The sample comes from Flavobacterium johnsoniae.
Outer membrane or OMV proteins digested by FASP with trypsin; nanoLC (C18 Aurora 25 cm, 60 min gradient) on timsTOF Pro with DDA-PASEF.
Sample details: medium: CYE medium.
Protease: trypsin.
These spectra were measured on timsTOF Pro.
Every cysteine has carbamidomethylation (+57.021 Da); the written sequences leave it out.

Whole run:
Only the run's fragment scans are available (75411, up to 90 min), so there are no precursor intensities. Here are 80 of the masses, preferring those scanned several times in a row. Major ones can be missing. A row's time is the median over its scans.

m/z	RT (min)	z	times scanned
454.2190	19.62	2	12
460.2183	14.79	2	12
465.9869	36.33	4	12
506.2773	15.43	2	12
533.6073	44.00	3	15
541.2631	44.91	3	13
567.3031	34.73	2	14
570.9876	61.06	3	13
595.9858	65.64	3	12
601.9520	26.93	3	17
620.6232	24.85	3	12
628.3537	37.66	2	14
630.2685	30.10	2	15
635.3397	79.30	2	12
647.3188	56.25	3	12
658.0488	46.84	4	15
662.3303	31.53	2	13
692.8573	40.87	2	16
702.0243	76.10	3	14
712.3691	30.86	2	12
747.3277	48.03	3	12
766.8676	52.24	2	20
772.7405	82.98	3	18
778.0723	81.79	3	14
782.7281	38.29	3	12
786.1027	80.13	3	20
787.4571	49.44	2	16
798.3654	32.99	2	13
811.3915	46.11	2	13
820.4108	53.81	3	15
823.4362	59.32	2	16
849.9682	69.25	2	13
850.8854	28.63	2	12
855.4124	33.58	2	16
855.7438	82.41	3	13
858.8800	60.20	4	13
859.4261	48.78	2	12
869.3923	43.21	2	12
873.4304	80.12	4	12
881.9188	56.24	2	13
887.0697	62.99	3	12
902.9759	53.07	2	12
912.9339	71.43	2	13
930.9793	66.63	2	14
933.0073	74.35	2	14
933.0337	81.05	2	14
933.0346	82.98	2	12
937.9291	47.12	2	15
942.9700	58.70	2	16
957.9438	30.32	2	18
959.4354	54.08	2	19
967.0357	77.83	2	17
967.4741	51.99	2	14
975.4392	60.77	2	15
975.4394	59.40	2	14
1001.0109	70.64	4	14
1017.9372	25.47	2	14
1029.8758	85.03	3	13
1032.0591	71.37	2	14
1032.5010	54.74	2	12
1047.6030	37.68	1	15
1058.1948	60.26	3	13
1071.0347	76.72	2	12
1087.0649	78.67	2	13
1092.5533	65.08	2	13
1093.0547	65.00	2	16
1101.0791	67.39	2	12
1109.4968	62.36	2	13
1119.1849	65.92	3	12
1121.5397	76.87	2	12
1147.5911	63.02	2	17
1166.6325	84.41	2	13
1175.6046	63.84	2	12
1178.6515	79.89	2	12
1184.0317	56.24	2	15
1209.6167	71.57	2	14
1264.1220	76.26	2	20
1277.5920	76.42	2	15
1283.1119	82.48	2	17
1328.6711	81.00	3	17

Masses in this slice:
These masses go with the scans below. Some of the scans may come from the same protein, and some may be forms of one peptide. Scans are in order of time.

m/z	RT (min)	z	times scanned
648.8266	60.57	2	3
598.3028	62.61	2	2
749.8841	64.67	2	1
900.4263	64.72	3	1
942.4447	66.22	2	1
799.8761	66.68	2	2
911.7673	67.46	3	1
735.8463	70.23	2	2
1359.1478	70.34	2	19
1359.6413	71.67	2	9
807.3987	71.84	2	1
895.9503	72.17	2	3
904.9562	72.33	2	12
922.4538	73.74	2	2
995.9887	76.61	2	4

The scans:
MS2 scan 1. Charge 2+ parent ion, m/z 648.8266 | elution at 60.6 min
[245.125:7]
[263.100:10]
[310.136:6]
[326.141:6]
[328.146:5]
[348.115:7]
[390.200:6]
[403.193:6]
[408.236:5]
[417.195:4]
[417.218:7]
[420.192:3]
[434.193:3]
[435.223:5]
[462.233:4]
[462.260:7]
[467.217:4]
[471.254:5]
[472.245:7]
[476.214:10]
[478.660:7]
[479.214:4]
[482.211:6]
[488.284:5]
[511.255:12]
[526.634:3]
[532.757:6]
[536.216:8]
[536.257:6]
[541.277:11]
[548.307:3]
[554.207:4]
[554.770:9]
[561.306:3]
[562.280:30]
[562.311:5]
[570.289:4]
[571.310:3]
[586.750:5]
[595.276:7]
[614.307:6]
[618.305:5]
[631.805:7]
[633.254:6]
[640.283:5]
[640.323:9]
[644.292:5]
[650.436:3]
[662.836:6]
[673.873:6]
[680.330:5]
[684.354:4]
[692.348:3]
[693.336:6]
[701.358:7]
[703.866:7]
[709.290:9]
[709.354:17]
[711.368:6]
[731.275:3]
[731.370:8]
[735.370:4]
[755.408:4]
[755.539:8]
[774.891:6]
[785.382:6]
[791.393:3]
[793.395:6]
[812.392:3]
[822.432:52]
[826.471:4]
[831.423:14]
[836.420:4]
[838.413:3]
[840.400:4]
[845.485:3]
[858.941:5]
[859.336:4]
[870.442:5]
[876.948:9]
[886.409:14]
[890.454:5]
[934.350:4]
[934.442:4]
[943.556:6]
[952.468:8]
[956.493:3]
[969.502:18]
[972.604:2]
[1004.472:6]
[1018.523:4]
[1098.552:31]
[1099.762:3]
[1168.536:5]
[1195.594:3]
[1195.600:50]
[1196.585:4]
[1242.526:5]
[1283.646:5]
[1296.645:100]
Candidates, best first: {"TPEFLFTNAEK": "99%"}
Fragment ions: 562.28: y5+ | 709.35: y6+ +F | 822.43: y7+ +L | 969.50: y8+ +F | 1098.55: y9+ +E | 1195.60: y10+ +P | 328.15: b3+ +TPE | 735.37: b6+ +FLF | 836.42: b7+ +T | 952.47: y8-NH3+ | 310.14: b3-H2O+ | 570.29: b5-H2O+ | 1004.47: b9-NH3+ | 640.32: precursor-NH3++ | 1296.65: precursor+ | 390.20: int. EFL

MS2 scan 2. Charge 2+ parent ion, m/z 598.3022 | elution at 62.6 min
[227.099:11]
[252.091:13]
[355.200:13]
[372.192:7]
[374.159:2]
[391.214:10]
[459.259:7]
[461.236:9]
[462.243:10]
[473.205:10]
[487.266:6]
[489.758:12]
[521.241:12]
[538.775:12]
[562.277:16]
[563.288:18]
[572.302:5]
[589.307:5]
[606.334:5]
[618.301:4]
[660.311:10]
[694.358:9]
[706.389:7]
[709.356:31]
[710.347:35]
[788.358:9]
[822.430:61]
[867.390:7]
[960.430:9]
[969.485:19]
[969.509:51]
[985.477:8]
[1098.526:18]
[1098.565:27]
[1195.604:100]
Compared with scan 1, the neutral mass is about 101.05 Da lighter. Recurring here: that scan's y5+, y6+, y7+, y8+ and y9+. Moved by the same mass: that scan's b3+ to 227.10 (b2+ here).
Candidates, best first: {"PEFLFTNAEK": "99%"}
Fragment ions: 461.24: y4+ | 562.28: y5+ +T | 709.36: y6+ +F | 822.43: y7+ +L | 969.51: y8+ +F | 1098.57: y9+ +E | 227.10: b2+ +PE | 589.31: precursor-H2O++ | 1195.60: precursor+

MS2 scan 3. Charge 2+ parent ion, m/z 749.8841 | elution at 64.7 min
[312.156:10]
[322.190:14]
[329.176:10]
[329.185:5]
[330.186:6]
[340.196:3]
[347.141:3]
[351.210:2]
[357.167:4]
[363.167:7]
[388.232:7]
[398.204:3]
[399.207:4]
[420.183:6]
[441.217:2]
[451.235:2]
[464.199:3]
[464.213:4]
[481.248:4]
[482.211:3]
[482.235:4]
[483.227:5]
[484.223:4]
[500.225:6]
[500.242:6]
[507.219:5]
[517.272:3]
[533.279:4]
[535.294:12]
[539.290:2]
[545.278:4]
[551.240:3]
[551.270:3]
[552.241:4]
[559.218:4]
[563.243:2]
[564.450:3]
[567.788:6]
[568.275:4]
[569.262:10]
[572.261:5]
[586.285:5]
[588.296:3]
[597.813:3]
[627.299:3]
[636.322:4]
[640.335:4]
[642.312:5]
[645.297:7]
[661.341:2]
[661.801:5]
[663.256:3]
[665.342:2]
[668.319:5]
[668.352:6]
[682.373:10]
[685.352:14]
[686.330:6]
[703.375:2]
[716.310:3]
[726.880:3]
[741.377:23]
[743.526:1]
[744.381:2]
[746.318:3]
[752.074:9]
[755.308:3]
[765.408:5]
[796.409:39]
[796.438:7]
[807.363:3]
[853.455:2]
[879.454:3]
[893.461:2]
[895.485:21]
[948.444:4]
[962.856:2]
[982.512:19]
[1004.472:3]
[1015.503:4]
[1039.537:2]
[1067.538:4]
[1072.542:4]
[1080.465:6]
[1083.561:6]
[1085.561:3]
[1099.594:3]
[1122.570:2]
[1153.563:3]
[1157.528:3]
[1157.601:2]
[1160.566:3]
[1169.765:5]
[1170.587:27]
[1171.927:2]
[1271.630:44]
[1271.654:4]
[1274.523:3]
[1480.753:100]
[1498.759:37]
Candidates, best first: {"QVTSTSVNFNVFR": "99%"}
Fragment ions: 322.19: y2+ +FR | 535.29: y4+ +NV | 682.37: y5+ +F | 796.41: y6+ +N | 895.49: y7+ +V | 982.51: y8+ +S | 1083.56: y9+ +T | 1170.59: y10+ +S | 1271.63: y11+ +T | 636.32: y11++ | 329.19: b3+ +QVT | 517.27: b5+ +ST | 703.38: b7+ +SV | 665.34: y5-NH3+ | 533.28: y9-H2O++ | 1153.56: y10-NH3+ | 312.16: b3-NH3+ | 398.20: b4-H2O+ | 500.24: b5-NH3+ | 586.29: b6-H2O+ | 685.35: b7-H2O+ | 686.33: b7-NH3+ | 1160.57: b11-NH3+ | 741.38: precursor-NH3++ | 1498.76: precursor+

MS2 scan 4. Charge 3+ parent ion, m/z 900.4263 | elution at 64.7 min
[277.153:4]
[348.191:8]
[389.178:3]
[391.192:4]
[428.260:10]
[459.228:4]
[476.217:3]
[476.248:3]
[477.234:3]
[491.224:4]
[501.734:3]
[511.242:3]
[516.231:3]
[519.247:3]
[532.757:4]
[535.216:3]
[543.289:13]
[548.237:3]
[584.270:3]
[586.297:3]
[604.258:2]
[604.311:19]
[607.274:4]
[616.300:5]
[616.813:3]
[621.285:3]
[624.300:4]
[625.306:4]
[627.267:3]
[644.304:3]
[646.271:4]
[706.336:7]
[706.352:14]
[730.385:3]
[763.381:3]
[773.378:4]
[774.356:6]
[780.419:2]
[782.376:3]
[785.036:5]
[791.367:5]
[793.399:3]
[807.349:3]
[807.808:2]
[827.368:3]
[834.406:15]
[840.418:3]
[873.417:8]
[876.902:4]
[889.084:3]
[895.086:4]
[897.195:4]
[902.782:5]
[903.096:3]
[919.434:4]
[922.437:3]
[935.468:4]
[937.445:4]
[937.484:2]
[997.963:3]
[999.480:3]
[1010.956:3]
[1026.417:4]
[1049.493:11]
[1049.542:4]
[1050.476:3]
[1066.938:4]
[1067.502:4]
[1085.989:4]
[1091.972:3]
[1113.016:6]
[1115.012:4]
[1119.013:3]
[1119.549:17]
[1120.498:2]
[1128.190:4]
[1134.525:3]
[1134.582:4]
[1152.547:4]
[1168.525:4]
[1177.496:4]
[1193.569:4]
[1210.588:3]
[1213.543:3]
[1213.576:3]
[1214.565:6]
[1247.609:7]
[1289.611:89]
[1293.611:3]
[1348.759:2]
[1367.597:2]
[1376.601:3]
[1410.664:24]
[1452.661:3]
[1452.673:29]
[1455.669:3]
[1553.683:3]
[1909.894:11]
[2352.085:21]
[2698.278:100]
Candidates, best first: no reliable match

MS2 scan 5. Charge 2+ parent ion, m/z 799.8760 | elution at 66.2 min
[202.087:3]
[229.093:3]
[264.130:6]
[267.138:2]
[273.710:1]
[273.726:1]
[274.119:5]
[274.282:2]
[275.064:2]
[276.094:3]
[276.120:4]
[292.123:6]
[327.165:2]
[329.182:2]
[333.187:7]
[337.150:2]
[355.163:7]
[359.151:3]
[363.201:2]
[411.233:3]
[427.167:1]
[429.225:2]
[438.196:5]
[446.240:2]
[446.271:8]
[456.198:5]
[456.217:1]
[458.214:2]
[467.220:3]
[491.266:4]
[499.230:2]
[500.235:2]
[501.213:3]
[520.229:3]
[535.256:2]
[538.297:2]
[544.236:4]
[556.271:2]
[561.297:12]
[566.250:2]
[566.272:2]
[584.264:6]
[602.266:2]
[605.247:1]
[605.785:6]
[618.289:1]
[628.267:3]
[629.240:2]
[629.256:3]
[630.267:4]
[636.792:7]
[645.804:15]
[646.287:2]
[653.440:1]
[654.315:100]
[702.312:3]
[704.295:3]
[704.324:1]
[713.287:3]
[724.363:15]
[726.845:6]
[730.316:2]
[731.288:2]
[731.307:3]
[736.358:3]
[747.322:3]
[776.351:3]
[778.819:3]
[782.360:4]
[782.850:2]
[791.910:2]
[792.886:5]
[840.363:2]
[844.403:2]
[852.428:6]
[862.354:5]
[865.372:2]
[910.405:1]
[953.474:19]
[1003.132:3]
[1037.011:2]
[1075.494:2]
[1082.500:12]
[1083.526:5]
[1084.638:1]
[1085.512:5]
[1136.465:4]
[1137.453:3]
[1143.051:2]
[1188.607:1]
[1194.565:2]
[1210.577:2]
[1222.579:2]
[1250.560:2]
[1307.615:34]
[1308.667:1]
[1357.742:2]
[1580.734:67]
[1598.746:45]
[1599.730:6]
Candidates, best first: {"QYPQETQYDLTGR": "99%"}
Fragment ions: 333.19: y3+ +TGR | 446.27: y4+ +L | 561.30: y5+ +D | 724.36: y6+ +Y | 852.43: y7+ +Q | 953.47: y8+ +T | 1082.50: y9+ +E | 1210.58: y10+ +Q | 605.79: y10++ | 1307.62: y11+ +P | 654.32: y11++ | 646.29: b5+ | 747.32: b6+ +T | 645.80: y11-NH3++ | 726.85: y12-H2O++ | 274.12: b2-H2O+ | 499.23: b4-H2O+ | 628.27: b5-H2O+ | 629.26: b5-NH3+ | 730.32: b6-NH3+ | 1136.47: b9-NH3+ | 264.13: a2+ | 618.29: a5+ | 1598.75: precursor+ | 337.15: int. PQE-H2O | 355.16: int. PQE | 584.26: int. PQETQ

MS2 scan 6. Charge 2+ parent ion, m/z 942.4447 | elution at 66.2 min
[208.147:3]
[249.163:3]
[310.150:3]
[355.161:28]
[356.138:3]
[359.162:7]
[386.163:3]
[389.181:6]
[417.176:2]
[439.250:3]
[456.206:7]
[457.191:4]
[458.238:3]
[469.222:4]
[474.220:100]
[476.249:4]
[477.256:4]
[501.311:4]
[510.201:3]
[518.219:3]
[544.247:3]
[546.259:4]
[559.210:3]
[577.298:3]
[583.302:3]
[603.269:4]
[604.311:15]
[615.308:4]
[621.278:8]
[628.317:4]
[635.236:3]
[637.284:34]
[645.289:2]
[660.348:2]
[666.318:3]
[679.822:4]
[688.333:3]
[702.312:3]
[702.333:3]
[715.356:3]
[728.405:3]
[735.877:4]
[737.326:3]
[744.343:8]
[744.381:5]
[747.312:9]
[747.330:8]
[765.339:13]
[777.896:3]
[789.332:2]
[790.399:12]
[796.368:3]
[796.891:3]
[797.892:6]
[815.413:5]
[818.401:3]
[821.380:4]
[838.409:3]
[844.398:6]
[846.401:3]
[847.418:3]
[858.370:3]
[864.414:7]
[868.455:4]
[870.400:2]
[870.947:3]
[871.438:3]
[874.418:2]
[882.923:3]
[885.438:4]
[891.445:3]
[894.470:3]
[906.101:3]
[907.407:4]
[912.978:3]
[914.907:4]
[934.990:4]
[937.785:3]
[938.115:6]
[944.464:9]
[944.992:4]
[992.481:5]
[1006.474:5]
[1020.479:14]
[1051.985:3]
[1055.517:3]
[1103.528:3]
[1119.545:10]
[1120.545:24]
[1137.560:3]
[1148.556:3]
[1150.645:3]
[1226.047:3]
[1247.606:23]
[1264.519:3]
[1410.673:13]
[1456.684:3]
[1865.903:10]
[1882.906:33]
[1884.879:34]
Candidates, best first: {"LYAQQWTEVQYPQET": "99%"}
Fragment ions: 474.22: y4+ | 637.28: y5+ +Y | 765.34: y6+ +Q | 864.41: y7+ +V | 476.25: b4+ | 604.31: b5+ +Q | 790.40: b6+ +W | 891.45: b7+ +T | 1020.48: b8+ +E | 1119.55: b9+ +V | 1247.61: b10+ +Q | 1410.67: b11+ +Y | 359.16: y3-H2O+ | 456.21: y4-H2O+ | 457.19: y4-NH3+ | 747.33: y6-H2O+ | 846.40: y7-H2O+ | 458.24: b4-H2O+ | 874.42: b7-NH3+ | 249.16: a2+ | 992.48: a8+ | 355.16: int. PQE | 389.18: int. QYP | 417.18: int. WTE

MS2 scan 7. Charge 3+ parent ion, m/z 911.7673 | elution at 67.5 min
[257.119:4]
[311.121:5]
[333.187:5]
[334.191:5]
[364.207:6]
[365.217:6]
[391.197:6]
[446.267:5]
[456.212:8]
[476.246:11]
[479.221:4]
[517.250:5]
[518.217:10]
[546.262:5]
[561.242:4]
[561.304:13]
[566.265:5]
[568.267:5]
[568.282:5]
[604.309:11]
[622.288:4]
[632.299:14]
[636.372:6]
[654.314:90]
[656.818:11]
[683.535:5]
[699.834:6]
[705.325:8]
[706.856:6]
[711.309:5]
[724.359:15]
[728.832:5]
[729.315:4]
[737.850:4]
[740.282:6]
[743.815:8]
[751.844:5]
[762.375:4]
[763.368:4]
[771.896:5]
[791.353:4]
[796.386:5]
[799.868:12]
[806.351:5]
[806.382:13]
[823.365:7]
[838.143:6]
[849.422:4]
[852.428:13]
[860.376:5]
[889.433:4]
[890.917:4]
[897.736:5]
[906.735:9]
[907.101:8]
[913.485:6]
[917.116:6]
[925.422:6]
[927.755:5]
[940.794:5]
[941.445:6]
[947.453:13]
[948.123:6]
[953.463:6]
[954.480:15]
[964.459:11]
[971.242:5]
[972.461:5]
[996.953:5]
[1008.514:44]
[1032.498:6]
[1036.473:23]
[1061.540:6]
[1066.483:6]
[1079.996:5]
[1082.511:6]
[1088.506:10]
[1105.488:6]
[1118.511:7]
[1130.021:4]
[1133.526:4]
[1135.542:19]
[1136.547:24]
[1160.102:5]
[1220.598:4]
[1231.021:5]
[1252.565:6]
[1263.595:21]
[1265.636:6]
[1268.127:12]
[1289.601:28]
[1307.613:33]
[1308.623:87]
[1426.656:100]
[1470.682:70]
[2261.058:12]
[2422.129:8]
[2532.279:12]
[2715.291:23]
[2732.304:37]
Compared with scan 5, the neutral mass is about 1134.54 Da heavier. The peaks in common include scan 5's y4+, y5+, y6+, y7+, y8+, y9+, y11+ and y11++.
Candidates, best first: {"LYAQQW[Oxidation]TEVQYPQETQYDLTGR": "90%"}
Fragment ions: 333.19: y3+ +TGR | 446.27: y4+ +L | 561.30: y5+ +D | 724.36: y6+ +Y | 852.43: y7+ +Q | 953.46: y8+ +T | 1082.51: y9+ +E | 1307.61: y11+ +PQ | 654.31: y11++ | 1470.68: y12+ +Y | 799.87: y13++ +Q | 849.42: y14++ +V | 964.46: y16++ +TE | 476.25: b4+ | 604.31: b5+ +Q | 806.38: b6+ +W[Oxidation] | 1036.47: b8+ +TE | 1135.54: b9+ +V | 1263.60: b10+ +Q | 1426.66: b11+ +Y | 1289.60: y11-H2O+ | 791.35: y13-NH3++ | 889.43: b7-H2O+ | 1118.51: b9-NH3+ | 391.20: int. VQY | 1136.55: b9+ M+1

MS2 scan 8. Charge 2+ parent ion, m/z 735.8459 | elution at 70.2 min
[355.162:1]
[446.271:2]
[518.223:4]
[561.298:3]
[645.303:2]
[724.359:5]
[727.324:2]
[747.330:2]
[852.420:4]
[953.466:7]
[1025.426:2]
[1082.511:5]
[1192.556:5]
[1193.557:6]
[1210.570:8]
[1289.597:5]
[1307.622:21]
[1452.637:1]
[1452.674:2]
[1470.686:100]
Compared with scan 5, the neutral mass is about 128.06 Da lighter. Shared peaks include that scan's y4+, y5+, y6+, y7+, y8+, y9+, y10+ and y11+. Moved by the same mass: that scan's b5+ to 518.22 (b4+ here).
Candidates, best first: {"YPQETQYDLTGR": "99%"}
Fragment ions: 446.27: y4+ | 561.30: y5+ +D | 724.36: y6+ +Y | 852.42: y7+ +Q | 953.47: y8+ +T | 1082.51: y9+ +E | 1210.57: y10+ +Q | 1307.62: y11+ +P | 518.22: b4+ | 747.33: b6+ +TQ | 1025.43: b8+ +YD | 1192.56: y10-H2O+ | 645.30: y11-H2O++ | 1470.69: precursor+ | 355.16: int. PQE | 1193.56: y10-H2O+ M+1

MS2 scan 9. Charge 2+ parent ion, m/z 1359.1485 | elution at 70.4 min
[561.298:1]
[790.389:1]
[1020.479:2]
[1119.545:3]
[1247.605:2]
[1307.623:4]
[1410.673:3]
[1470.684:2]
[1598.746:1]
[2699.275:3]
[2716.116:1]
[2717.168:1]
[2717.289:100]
Compared with scan 7, this peptide measures about 16.00 Da lighter. Recurring here: scan 7's y5+, y11+ and y12+. Shifted by that mass: scan 7's b6+ to 790.39, b8+ to 1020.48, b9+ to 1119.55, b10+ to 1247.61, b11+ to 1410.67.
Candidates, best first: {"LYAQQWTEVQYPQETQYDLTGR": "90%"}
Fragment ions: 561.30: y5+ | 1307.62: y11+ | 1470.68: y12+ +Y | 1598.75: y13+ +Q | 790.39: b6+ | 1020.48: b8+ +TE | 1119.55: b9+ +V | 1247.61: b10+ +Q | 1410.67: b11+ +Y | 2717.29: precursor+

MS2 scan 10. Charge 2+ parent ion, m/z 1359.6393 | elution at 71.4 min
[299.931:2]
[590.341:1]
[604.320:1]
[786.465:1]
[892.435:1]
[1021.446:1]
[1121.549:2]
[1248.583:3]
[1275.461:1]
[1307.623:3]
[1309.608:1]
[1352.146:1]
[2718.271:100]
Candidates, best first: {"LYAQQ[Deamidated]WTEVQYPQETQYDLTGR": "20%", "LYAQ[Deamidated]QWTEVQYPQETQYDLTGR": "20%", "LYAQQWTEVQ[Deamidated]YPQETQYDLTGR": "10%"}
Localization is not certain.
Fragment ions for the first candidate: 1307.62: y11+ | 892.44: b7+ | 1021.45: b8+ +E | 1248.58: b10+ +VQ | 2718.27: precursor+

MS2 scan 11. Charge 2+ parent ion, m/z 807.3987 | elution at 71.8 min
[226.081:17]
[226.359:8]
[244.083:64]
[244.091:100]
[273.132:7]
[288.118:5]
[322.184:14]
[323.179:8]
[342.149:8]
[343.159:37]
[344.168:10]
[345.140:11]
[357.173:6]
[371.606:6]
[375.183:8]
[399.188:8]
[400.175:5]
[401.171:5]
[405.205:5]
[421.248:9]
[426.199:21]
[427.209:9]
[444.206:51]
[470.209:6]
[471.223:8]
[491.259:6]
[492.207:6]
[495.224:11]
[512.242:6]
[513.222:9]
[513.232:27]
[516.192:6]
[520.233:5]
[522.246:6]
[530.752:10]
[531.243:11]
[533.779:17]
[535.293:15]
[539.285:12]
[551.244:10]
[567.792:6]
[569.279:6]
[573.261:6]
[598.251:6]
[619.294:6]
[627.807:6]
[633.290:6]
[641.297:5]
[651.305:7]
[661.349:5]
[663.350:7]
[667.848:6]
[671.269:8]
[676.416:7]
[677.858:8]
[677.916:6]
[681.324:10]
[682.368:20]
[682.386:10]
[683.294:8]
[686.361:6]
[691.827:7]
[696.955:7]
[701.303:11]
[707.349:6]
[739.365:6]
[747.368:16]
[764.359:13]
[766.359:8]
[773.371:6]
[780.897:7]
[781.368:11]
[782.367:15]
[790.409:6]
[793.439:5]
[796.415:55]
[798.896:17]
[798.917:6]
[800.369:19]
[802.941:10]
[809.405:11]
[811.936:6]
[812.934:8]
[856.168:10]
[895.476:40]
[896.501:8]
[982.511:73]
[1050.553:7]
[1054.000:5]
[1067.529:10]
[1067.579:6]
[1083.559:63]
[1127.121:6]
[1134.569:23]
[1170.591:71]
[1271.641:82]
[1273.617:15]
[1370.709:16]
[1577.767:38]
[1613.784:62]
Against scan 3, the neutral mass is about 115.03 Da heavier. Recurring here: that scan's y4+, y5+, y6+, y7+, y8+, y9+, y10+ and y11+. Moved by the same mass: that scan's b3+ to 444.21 (b4+ here).
Candidates, best first: {"DQVTSTSVNFNVFR": "99%"}
Fragment ions: 322.18: y2+ +FR | 421.25: y3+ +V | 535.29: y4+ +N | 682.37: y5+ +F | 796.42: y6+ +N | 895.48: y7+ +V | 982.51: y8+ +S | 1083.56: y9+ +T | 1170.59: y10+ +S | 1271.64: y11+ +T | 1370.71: y12+ +V | 244.09: b2+ +DQ | 343.16: b3+ +V | 444.21: b4+ +T | 531.24: b5+ +S | 533.78: y9-NH3++ | 627.81: y11-NH3++ | 226.08: b2-H2O+ | 426.20: b4-H2O+ | 513.23: b5-H2O+ | 701.30: b7-H2O+ | 800.37: b8-H2O+ | 798.90: precursor-NH3++ | 1613.78: precursor+

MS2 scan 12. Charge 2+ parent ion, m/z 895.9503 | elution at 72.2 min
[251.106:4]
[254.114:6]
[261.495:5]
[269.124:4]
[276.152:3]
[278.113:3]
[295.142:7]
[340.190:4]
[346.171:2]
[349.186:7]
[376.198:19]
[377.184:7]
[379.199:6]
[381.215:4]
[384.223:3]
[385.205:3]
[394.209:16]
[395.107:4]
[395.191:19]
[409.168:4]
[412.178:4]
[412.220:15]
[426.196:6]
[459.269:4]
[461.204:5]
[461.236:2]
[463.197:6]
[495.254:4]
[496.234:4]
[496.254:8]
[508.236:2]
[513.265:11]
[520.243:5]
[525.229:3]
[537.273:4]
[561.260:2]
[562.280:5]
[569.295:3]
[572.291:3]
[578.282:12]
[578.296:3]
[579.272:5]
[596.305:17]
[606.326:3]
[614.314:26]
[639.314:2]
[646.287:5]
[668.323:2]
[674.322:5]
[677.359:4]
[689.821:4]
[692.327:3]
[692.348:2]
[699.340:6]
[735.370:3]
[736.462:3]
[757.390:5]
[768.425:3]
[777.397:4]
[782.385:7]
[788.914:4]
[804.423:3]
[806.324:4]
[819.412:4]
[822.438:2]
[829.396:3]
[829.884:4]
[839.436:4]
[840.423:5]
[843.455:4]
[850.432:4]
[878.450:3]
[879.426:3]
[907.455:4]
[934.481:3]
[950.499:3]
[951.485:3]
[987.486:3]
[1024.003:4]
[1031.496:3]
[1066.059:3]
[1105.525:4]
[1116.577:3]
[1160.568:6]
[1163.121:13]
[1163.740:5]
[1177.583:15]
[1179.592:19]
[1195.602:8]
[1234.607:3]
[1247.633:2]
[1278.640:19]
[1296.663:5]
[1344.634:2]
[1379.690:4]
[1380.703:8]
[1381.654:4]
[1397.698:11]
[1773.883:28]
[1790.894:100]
Candidates, best first: {"NPTVTTPEFLFT[Dehydrated]NAEK": "50%", "NPTVTT[Dehydrated]PEFLFTNAEK": "10%", "NPT[Dehydrated]VTTPEFLFTNAEK": "5%", "NPTVTTPE[Dehydrated]FLFTNAEK": "5%"}
Localization is not certain.
Fragment ions for the first candidate: 276.15: y2+ +EK | 461.24: y4+ +NA | 804.42: y7+ +LFT[Dehydrated] | 951.49: y8+ +F | 1177.58: y10+ +PE | 1278.64: y11+ +T | 1379.69: y12+ +T | 412.22: b4+ | 513.27: b5+ +T | 614.31: b6+ +T | 840.42: b8+ +PE | 987.49: b9+ +F | 1247.63: b11+ +LF | 674.32: y6-NH3+ | 934.48: y8-NH3+ | 1160.57: y10-NH3+ | 295.14: b3-H2O+ | 394.21: b4-H2O+ | 395.19: b4-NH3+ | 495.25: b5-H2O+ | 496.23: b5-NH3+ | 596.31: b6-H2O+ | 384.22: a4+ | 1790.89: precursor+ | 269.12: int. T[Dehydrated]NA | 537.27: int. EFLF

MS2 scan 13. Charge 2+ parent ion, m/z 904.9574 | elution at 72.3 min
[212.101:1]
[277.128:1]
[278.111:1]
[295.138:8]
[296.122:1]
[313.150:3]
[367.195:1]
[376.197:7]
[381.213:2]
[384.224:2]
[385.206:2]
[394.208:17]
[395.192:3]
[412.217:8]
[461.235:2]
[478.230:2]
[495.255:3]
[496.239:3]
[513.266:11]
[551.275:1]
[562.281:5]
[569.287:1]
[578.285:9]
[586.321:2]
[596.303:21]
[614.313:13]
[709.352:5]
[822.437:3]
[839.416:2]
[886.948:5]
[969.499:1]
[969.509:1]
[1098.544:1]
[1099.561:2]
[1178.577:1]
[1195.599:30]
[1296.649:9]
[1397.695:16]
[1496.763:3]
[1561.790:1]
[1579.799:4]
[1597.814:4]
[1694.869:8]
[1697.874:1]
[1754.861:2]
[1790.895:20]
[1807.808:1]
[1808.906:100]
Against scan 1, the neutral mass is about 512.26 Da heavier. Recurring here: that scan's y5+, y6+, y7+, y8+, y9+ and y10+.
Candidates, best first: {"NPTVTTPEFLFTNAEK": "99%"}
Fragment ions: 461.24: y4+ | 562.28: y5+ +T | 709.35: y6+ +F | 822.44: y7+ +L | 969.51: y8+ +F | 1098.54: y9+ +E | 1195.60: y10+ +P | 1296.65: y11+ +T | 1397.70: y12+ +T | 1496.76: y13+ +V | 1597.81: y14+ +T | 1694.87: y15+ +P | 212.10: b2+ +NP | 313.15: b3+ +T | 412.22: b4+ +V | 513.27: b5+ +T | 614.31: b6+ +T | 1178.58: y10-NH3+ | 1579.80: y14-H2O+ | 839.42: y15-NH3++ | 295.14: b3-H2O+ | 296.12: b3-NH3+ | 394.21: b4-H2O+ | 395.19: b4-NH3+ | 495.26: b5-H2O+ | 496.24: b5-NH3+ | 596.30: b6-H2O+ | 384.22: a4+ | 586.32: a6+ | 1808.91: precursor+

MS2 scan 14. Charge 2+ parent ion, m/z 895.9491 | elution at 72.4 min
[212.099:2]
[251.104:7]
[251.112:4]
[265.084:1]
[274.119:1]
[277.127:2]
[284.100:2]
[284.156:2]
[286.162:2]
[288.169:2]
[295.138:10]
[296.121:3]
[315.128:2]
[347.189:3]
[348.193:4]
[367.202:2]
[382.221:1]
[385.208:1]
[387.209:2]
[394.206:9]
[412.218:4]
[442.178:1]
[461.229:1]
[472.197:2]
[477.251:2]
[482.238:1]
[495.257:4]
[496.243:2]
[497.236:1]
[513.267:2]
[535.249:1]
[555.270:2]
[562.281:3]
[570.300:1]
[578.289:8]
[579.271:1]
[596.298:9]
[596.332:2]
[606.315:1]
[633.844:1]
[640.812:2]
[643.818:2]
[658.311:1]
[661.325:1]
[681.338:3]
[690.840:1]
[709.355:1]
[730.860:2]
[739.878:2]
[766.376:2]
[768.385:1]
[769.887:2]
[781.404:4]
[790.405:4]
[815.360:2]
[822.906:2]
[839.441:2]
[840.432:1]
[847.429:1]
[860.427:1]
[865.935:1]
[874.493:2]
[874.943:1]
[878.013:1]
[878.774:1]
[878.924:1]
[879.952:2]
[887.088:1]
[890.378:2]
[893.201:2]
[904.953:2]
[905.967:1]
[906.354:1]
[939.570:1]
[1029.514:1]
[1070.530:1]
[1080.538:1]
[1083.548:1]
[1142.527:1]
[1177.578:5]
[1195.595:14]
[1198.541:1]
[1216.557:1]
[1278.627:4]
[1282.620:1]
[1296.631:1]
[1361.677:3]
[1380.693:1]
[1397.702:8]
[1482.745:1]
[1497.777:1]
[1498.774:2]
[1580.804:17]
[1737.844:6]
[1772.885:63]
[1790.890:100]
Compared with scan 13, the neutral mass is about 18.02 Da lighter. Shared peaks include scan 13's b2+, b4+, b5+, y4+, y5+, y6+ and y10+. Moved by the same mass: scan 13's b6+ to 596.30, y11+ to 1278.63.
Candidates, best first: {"NPTVTT[Dehydrated]PEFLFTNAEK": "65%", "NPTVT[Dehydrated]TPEFLFTNAEK": "20%", "NPT[Dehydrated]VTTPEFLFTNAEK": "5%"}
Localization is not certain.
Fragment ions for the first candidate: 347.19: y3+ +AEK | 461.23: y4+ +N | 562.28: y5+ +T | 709.36: y6+ +F | 1195.60: y10+ | 1278.63: y11+ +T[Dehydrated] | 739.88: y13++ +VT | 790.41: y14++ +T | 212.10: b2+ +NP | 412.22: b4+ +TV | 513.27: b5+ +T | 596.30: b6+ +T[Dehydrated] | 1080.54: y9-H2O+ | 1177.58: y10-H2O+ | 1361.68: y12-H2O+ | 681.34: y12-H2O++ | 781.40: y14-H2O++ | 295.14: b3-H2O+ | 296.12: b3-NH3+ | 394.21: b4-H2O+ | 495.26: b5-H2O+ | 496.24: b5-NH3+ | 578.29: b6-H2O+ | 579.27: b6-NH3+ | 1790.89: precursor+ | 315.13: int. NAE | 385.21: int. TVTT[Dehydrated]

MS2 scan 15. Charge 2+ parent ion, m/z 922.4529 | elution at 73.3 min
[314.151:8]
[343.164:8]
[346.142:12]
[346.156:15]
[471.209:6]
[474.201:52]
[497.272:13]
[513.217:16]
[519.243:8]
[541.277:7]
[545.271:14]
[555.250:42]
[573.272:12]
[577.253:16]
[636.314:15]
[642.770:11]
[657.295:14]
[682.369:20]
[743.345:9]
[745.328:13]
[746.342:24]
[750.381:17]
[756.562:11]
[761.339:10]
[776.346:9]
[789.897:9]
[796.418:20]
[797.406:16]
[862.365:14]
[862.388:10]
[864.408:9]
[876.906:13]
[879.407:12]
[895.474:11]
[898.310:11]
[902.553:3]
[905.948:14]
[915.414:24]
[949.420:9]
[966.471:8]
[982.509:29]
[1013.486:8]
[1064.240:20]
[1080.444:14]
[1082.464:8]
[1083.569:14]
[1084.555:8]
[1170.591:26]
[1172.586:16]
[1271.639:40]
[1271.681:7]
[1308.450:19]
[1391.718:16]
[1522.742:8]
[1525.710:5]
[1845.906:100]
Compared with scan 11, this peptide measures about 230.11 Da heavier. Shared peaks include that scan's y5+, y6+, y7+, y8+, y9+, y10+ and y11+. Shifted by that mass: that scan's b2+ to 474.20 (b4+ here), b3+ to 573.27 (b5+ here), b5+ to 761.34 (b7+ here).
Candidates, best first: {"MVDQVTSTSVNFNVFR": "99%"}
Fragment ions: 682.37: y5+ | 796.42: y6+ +N | 895.47: y7+ +V | 982.51: y8+ +S | 1083.57: y9+ +T | 1170.59: y10+ +S | 1271.64: y11+ +T | 636.31: y11++ | 346.14: b3+ +MVD | 474.20: b4+ +Q | 573.27: b5+ +V | 761.34: b7+ +TS | 862.39: b8+ +T | 949.42: b9+ +S | 1522.74: b14+ | 555.25: b5-H2O+ | 657.30: b6-NH3+ | 743.35: b7-H2O+ | 545.27: a5+ | 343.16: int. VDQ

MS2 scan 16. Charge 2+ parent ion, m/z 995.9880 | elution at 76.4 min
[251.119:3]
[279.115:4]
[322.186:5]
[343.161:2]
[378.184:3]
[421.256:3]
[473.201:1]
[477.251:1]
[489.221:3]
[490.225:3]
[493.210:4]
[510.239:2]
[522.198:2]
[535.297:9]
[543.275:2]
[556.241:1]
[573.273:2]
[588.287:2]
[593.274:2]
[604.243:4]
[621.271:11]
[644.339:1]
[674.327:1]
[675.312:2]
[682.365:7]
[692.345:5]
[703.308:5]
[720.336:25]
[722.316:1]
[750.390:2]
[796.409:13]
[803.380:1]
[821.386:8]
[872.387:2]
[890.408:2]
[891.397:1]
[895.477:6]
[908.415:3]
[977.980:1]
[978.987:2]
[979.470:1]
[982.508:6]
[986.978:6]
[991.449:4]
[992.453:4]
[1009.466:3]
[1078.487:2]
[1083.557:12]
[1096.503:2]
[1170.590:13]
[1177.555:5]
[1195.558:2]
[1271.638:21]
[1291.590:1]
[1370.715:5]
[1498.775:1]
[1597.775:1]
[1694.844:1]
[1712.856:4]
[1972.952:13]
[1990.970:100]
Against scan 15, this peptide measures about 147.07 Da heavier. Recurring here: that scan's y5+, y6+, y7+, y8+, y9+, y10+ and y11+. Moved by the same mass: scan 15's b3+ to 493.21 (b4+ here), b4+ to 621.27 (b5+ here), b5+ to 720.34 (b6+ here), b7+ to 908.42 (b8+ here), b8+ to 1009.47 (b9+ here).
Candidates, best first: {"FMVDQVTSTSVNFNVFR": "99%"}
Fragment ions: 322.19: y2+ +FR | 421.26: y3+ +V | 535.30: y4+ +N | 682.37: y5+ +F | 796.41: y6+ +N | 895.48: y7+ +V | 982.51: y8+ +S | 1083.56: y9+ +T | 1170.59: y10+ +S | 1271.64: y11+ +T | 1370.72: y12+ +V | 1498.78: y13+ +Q | 1712.86: y15+ +VD | 279.12: b2+ +FM | 378.18: b3+ +V | 493.21: b4+ +D | 621.27: b5+ +Q | 720.34: b6+ +V | 821.39: b7+ +T | 908.42: b8+ +S | 1009.47: b9+ +T | 1096.50: b10+ +S | 1195.56: b11+ +V | 1694.84: y15-H2O+ | 604.24: b5-NH3+ | 703.31: b6-NH3+ | 803.38: b7-H2O+ | 890.41: b8-H2O+ | 891.40: b8-NH3+ | 991.45: b9-H2O+ | 1078.49: b10-H2O+ | 1177.56: b11-H2O+ | 1291.59: b12-H2O+ | 251.12: a2+ | 593.27: a5+ | 692.35: a6+ | 986.98: precursor-H2O++ | 1990.97: precursor+ | 343.16: int. VDQ | 992.45: b9-H2O+ M+1

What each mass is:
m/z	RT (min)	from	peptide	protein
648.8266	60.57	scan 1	TPEFLFTNAEK	RagB/SusD domain protein (A5FMX2)
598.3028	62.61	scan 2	PEFLFTNAEK	RagB/SusD domain protein (A5FMX2)
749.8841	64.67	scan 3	QVTSTSVNFNVFR	RagB/SusD domain protein (A5FMX2)
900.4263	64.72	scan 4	no label	-
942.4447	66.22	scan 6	LYAQQWTEVQYPQET	RagB/SusD domain protein (A5FMX2)
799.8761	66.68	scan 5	QYPQETQYDLTGR	RagB/SusD domain protein (A5FMX2)
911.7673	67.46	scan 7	LYAQQW[Oxidation]TEVQYPQETQYDLTGR	RagB/SusD domain protein (A5FMX2)
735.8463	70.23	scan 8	YPQETQYDLTGR	RagB/SusD domain protein (A5FMX2)
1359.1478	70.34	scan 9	LYAQQWTEVQYPQETQYDLTGR	RagB/SusD domain protein (A5FMX2)
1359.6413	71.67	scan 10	LYAQQ[Deamidated]WTEVQYPQETQYDLTGR (only a guess)	RagB/SusD domain protein (A5FMX2), if the peptide is right
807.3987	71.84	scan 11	DQVTSTSVNFNVFR	RagB/SusD domain protein (A5FMX2)
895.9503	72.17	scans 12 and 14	NPTVTT[Dehydrated]PEFLFTNAEK (site uncertain)	RagB/SusD domain protein (A5FMX2)
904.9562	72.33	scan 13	NPTVTTPEFLFTNAEK	RagB/SusD domain protein (A5FMX2)
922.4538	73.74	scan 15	MVDQVTSTSVNFNVFR	RagB/SusD domain protein (A5FMX2)
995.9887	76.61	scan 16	FMVDQVTSTSVNFNVFR	RagB/SusD domain protein (A5FMX2)

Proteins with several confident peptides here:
- Scans 1, 2, 3, 5, 6, 7, 8, 9, 11, 13, 14, 15 and 16: 11 peptides of RagB/SusD domain protein (Fjoh_0404, A5FMX2). These scans cover residues 31-85 of its 488 residues. Scans 10 and 12 may belong here too.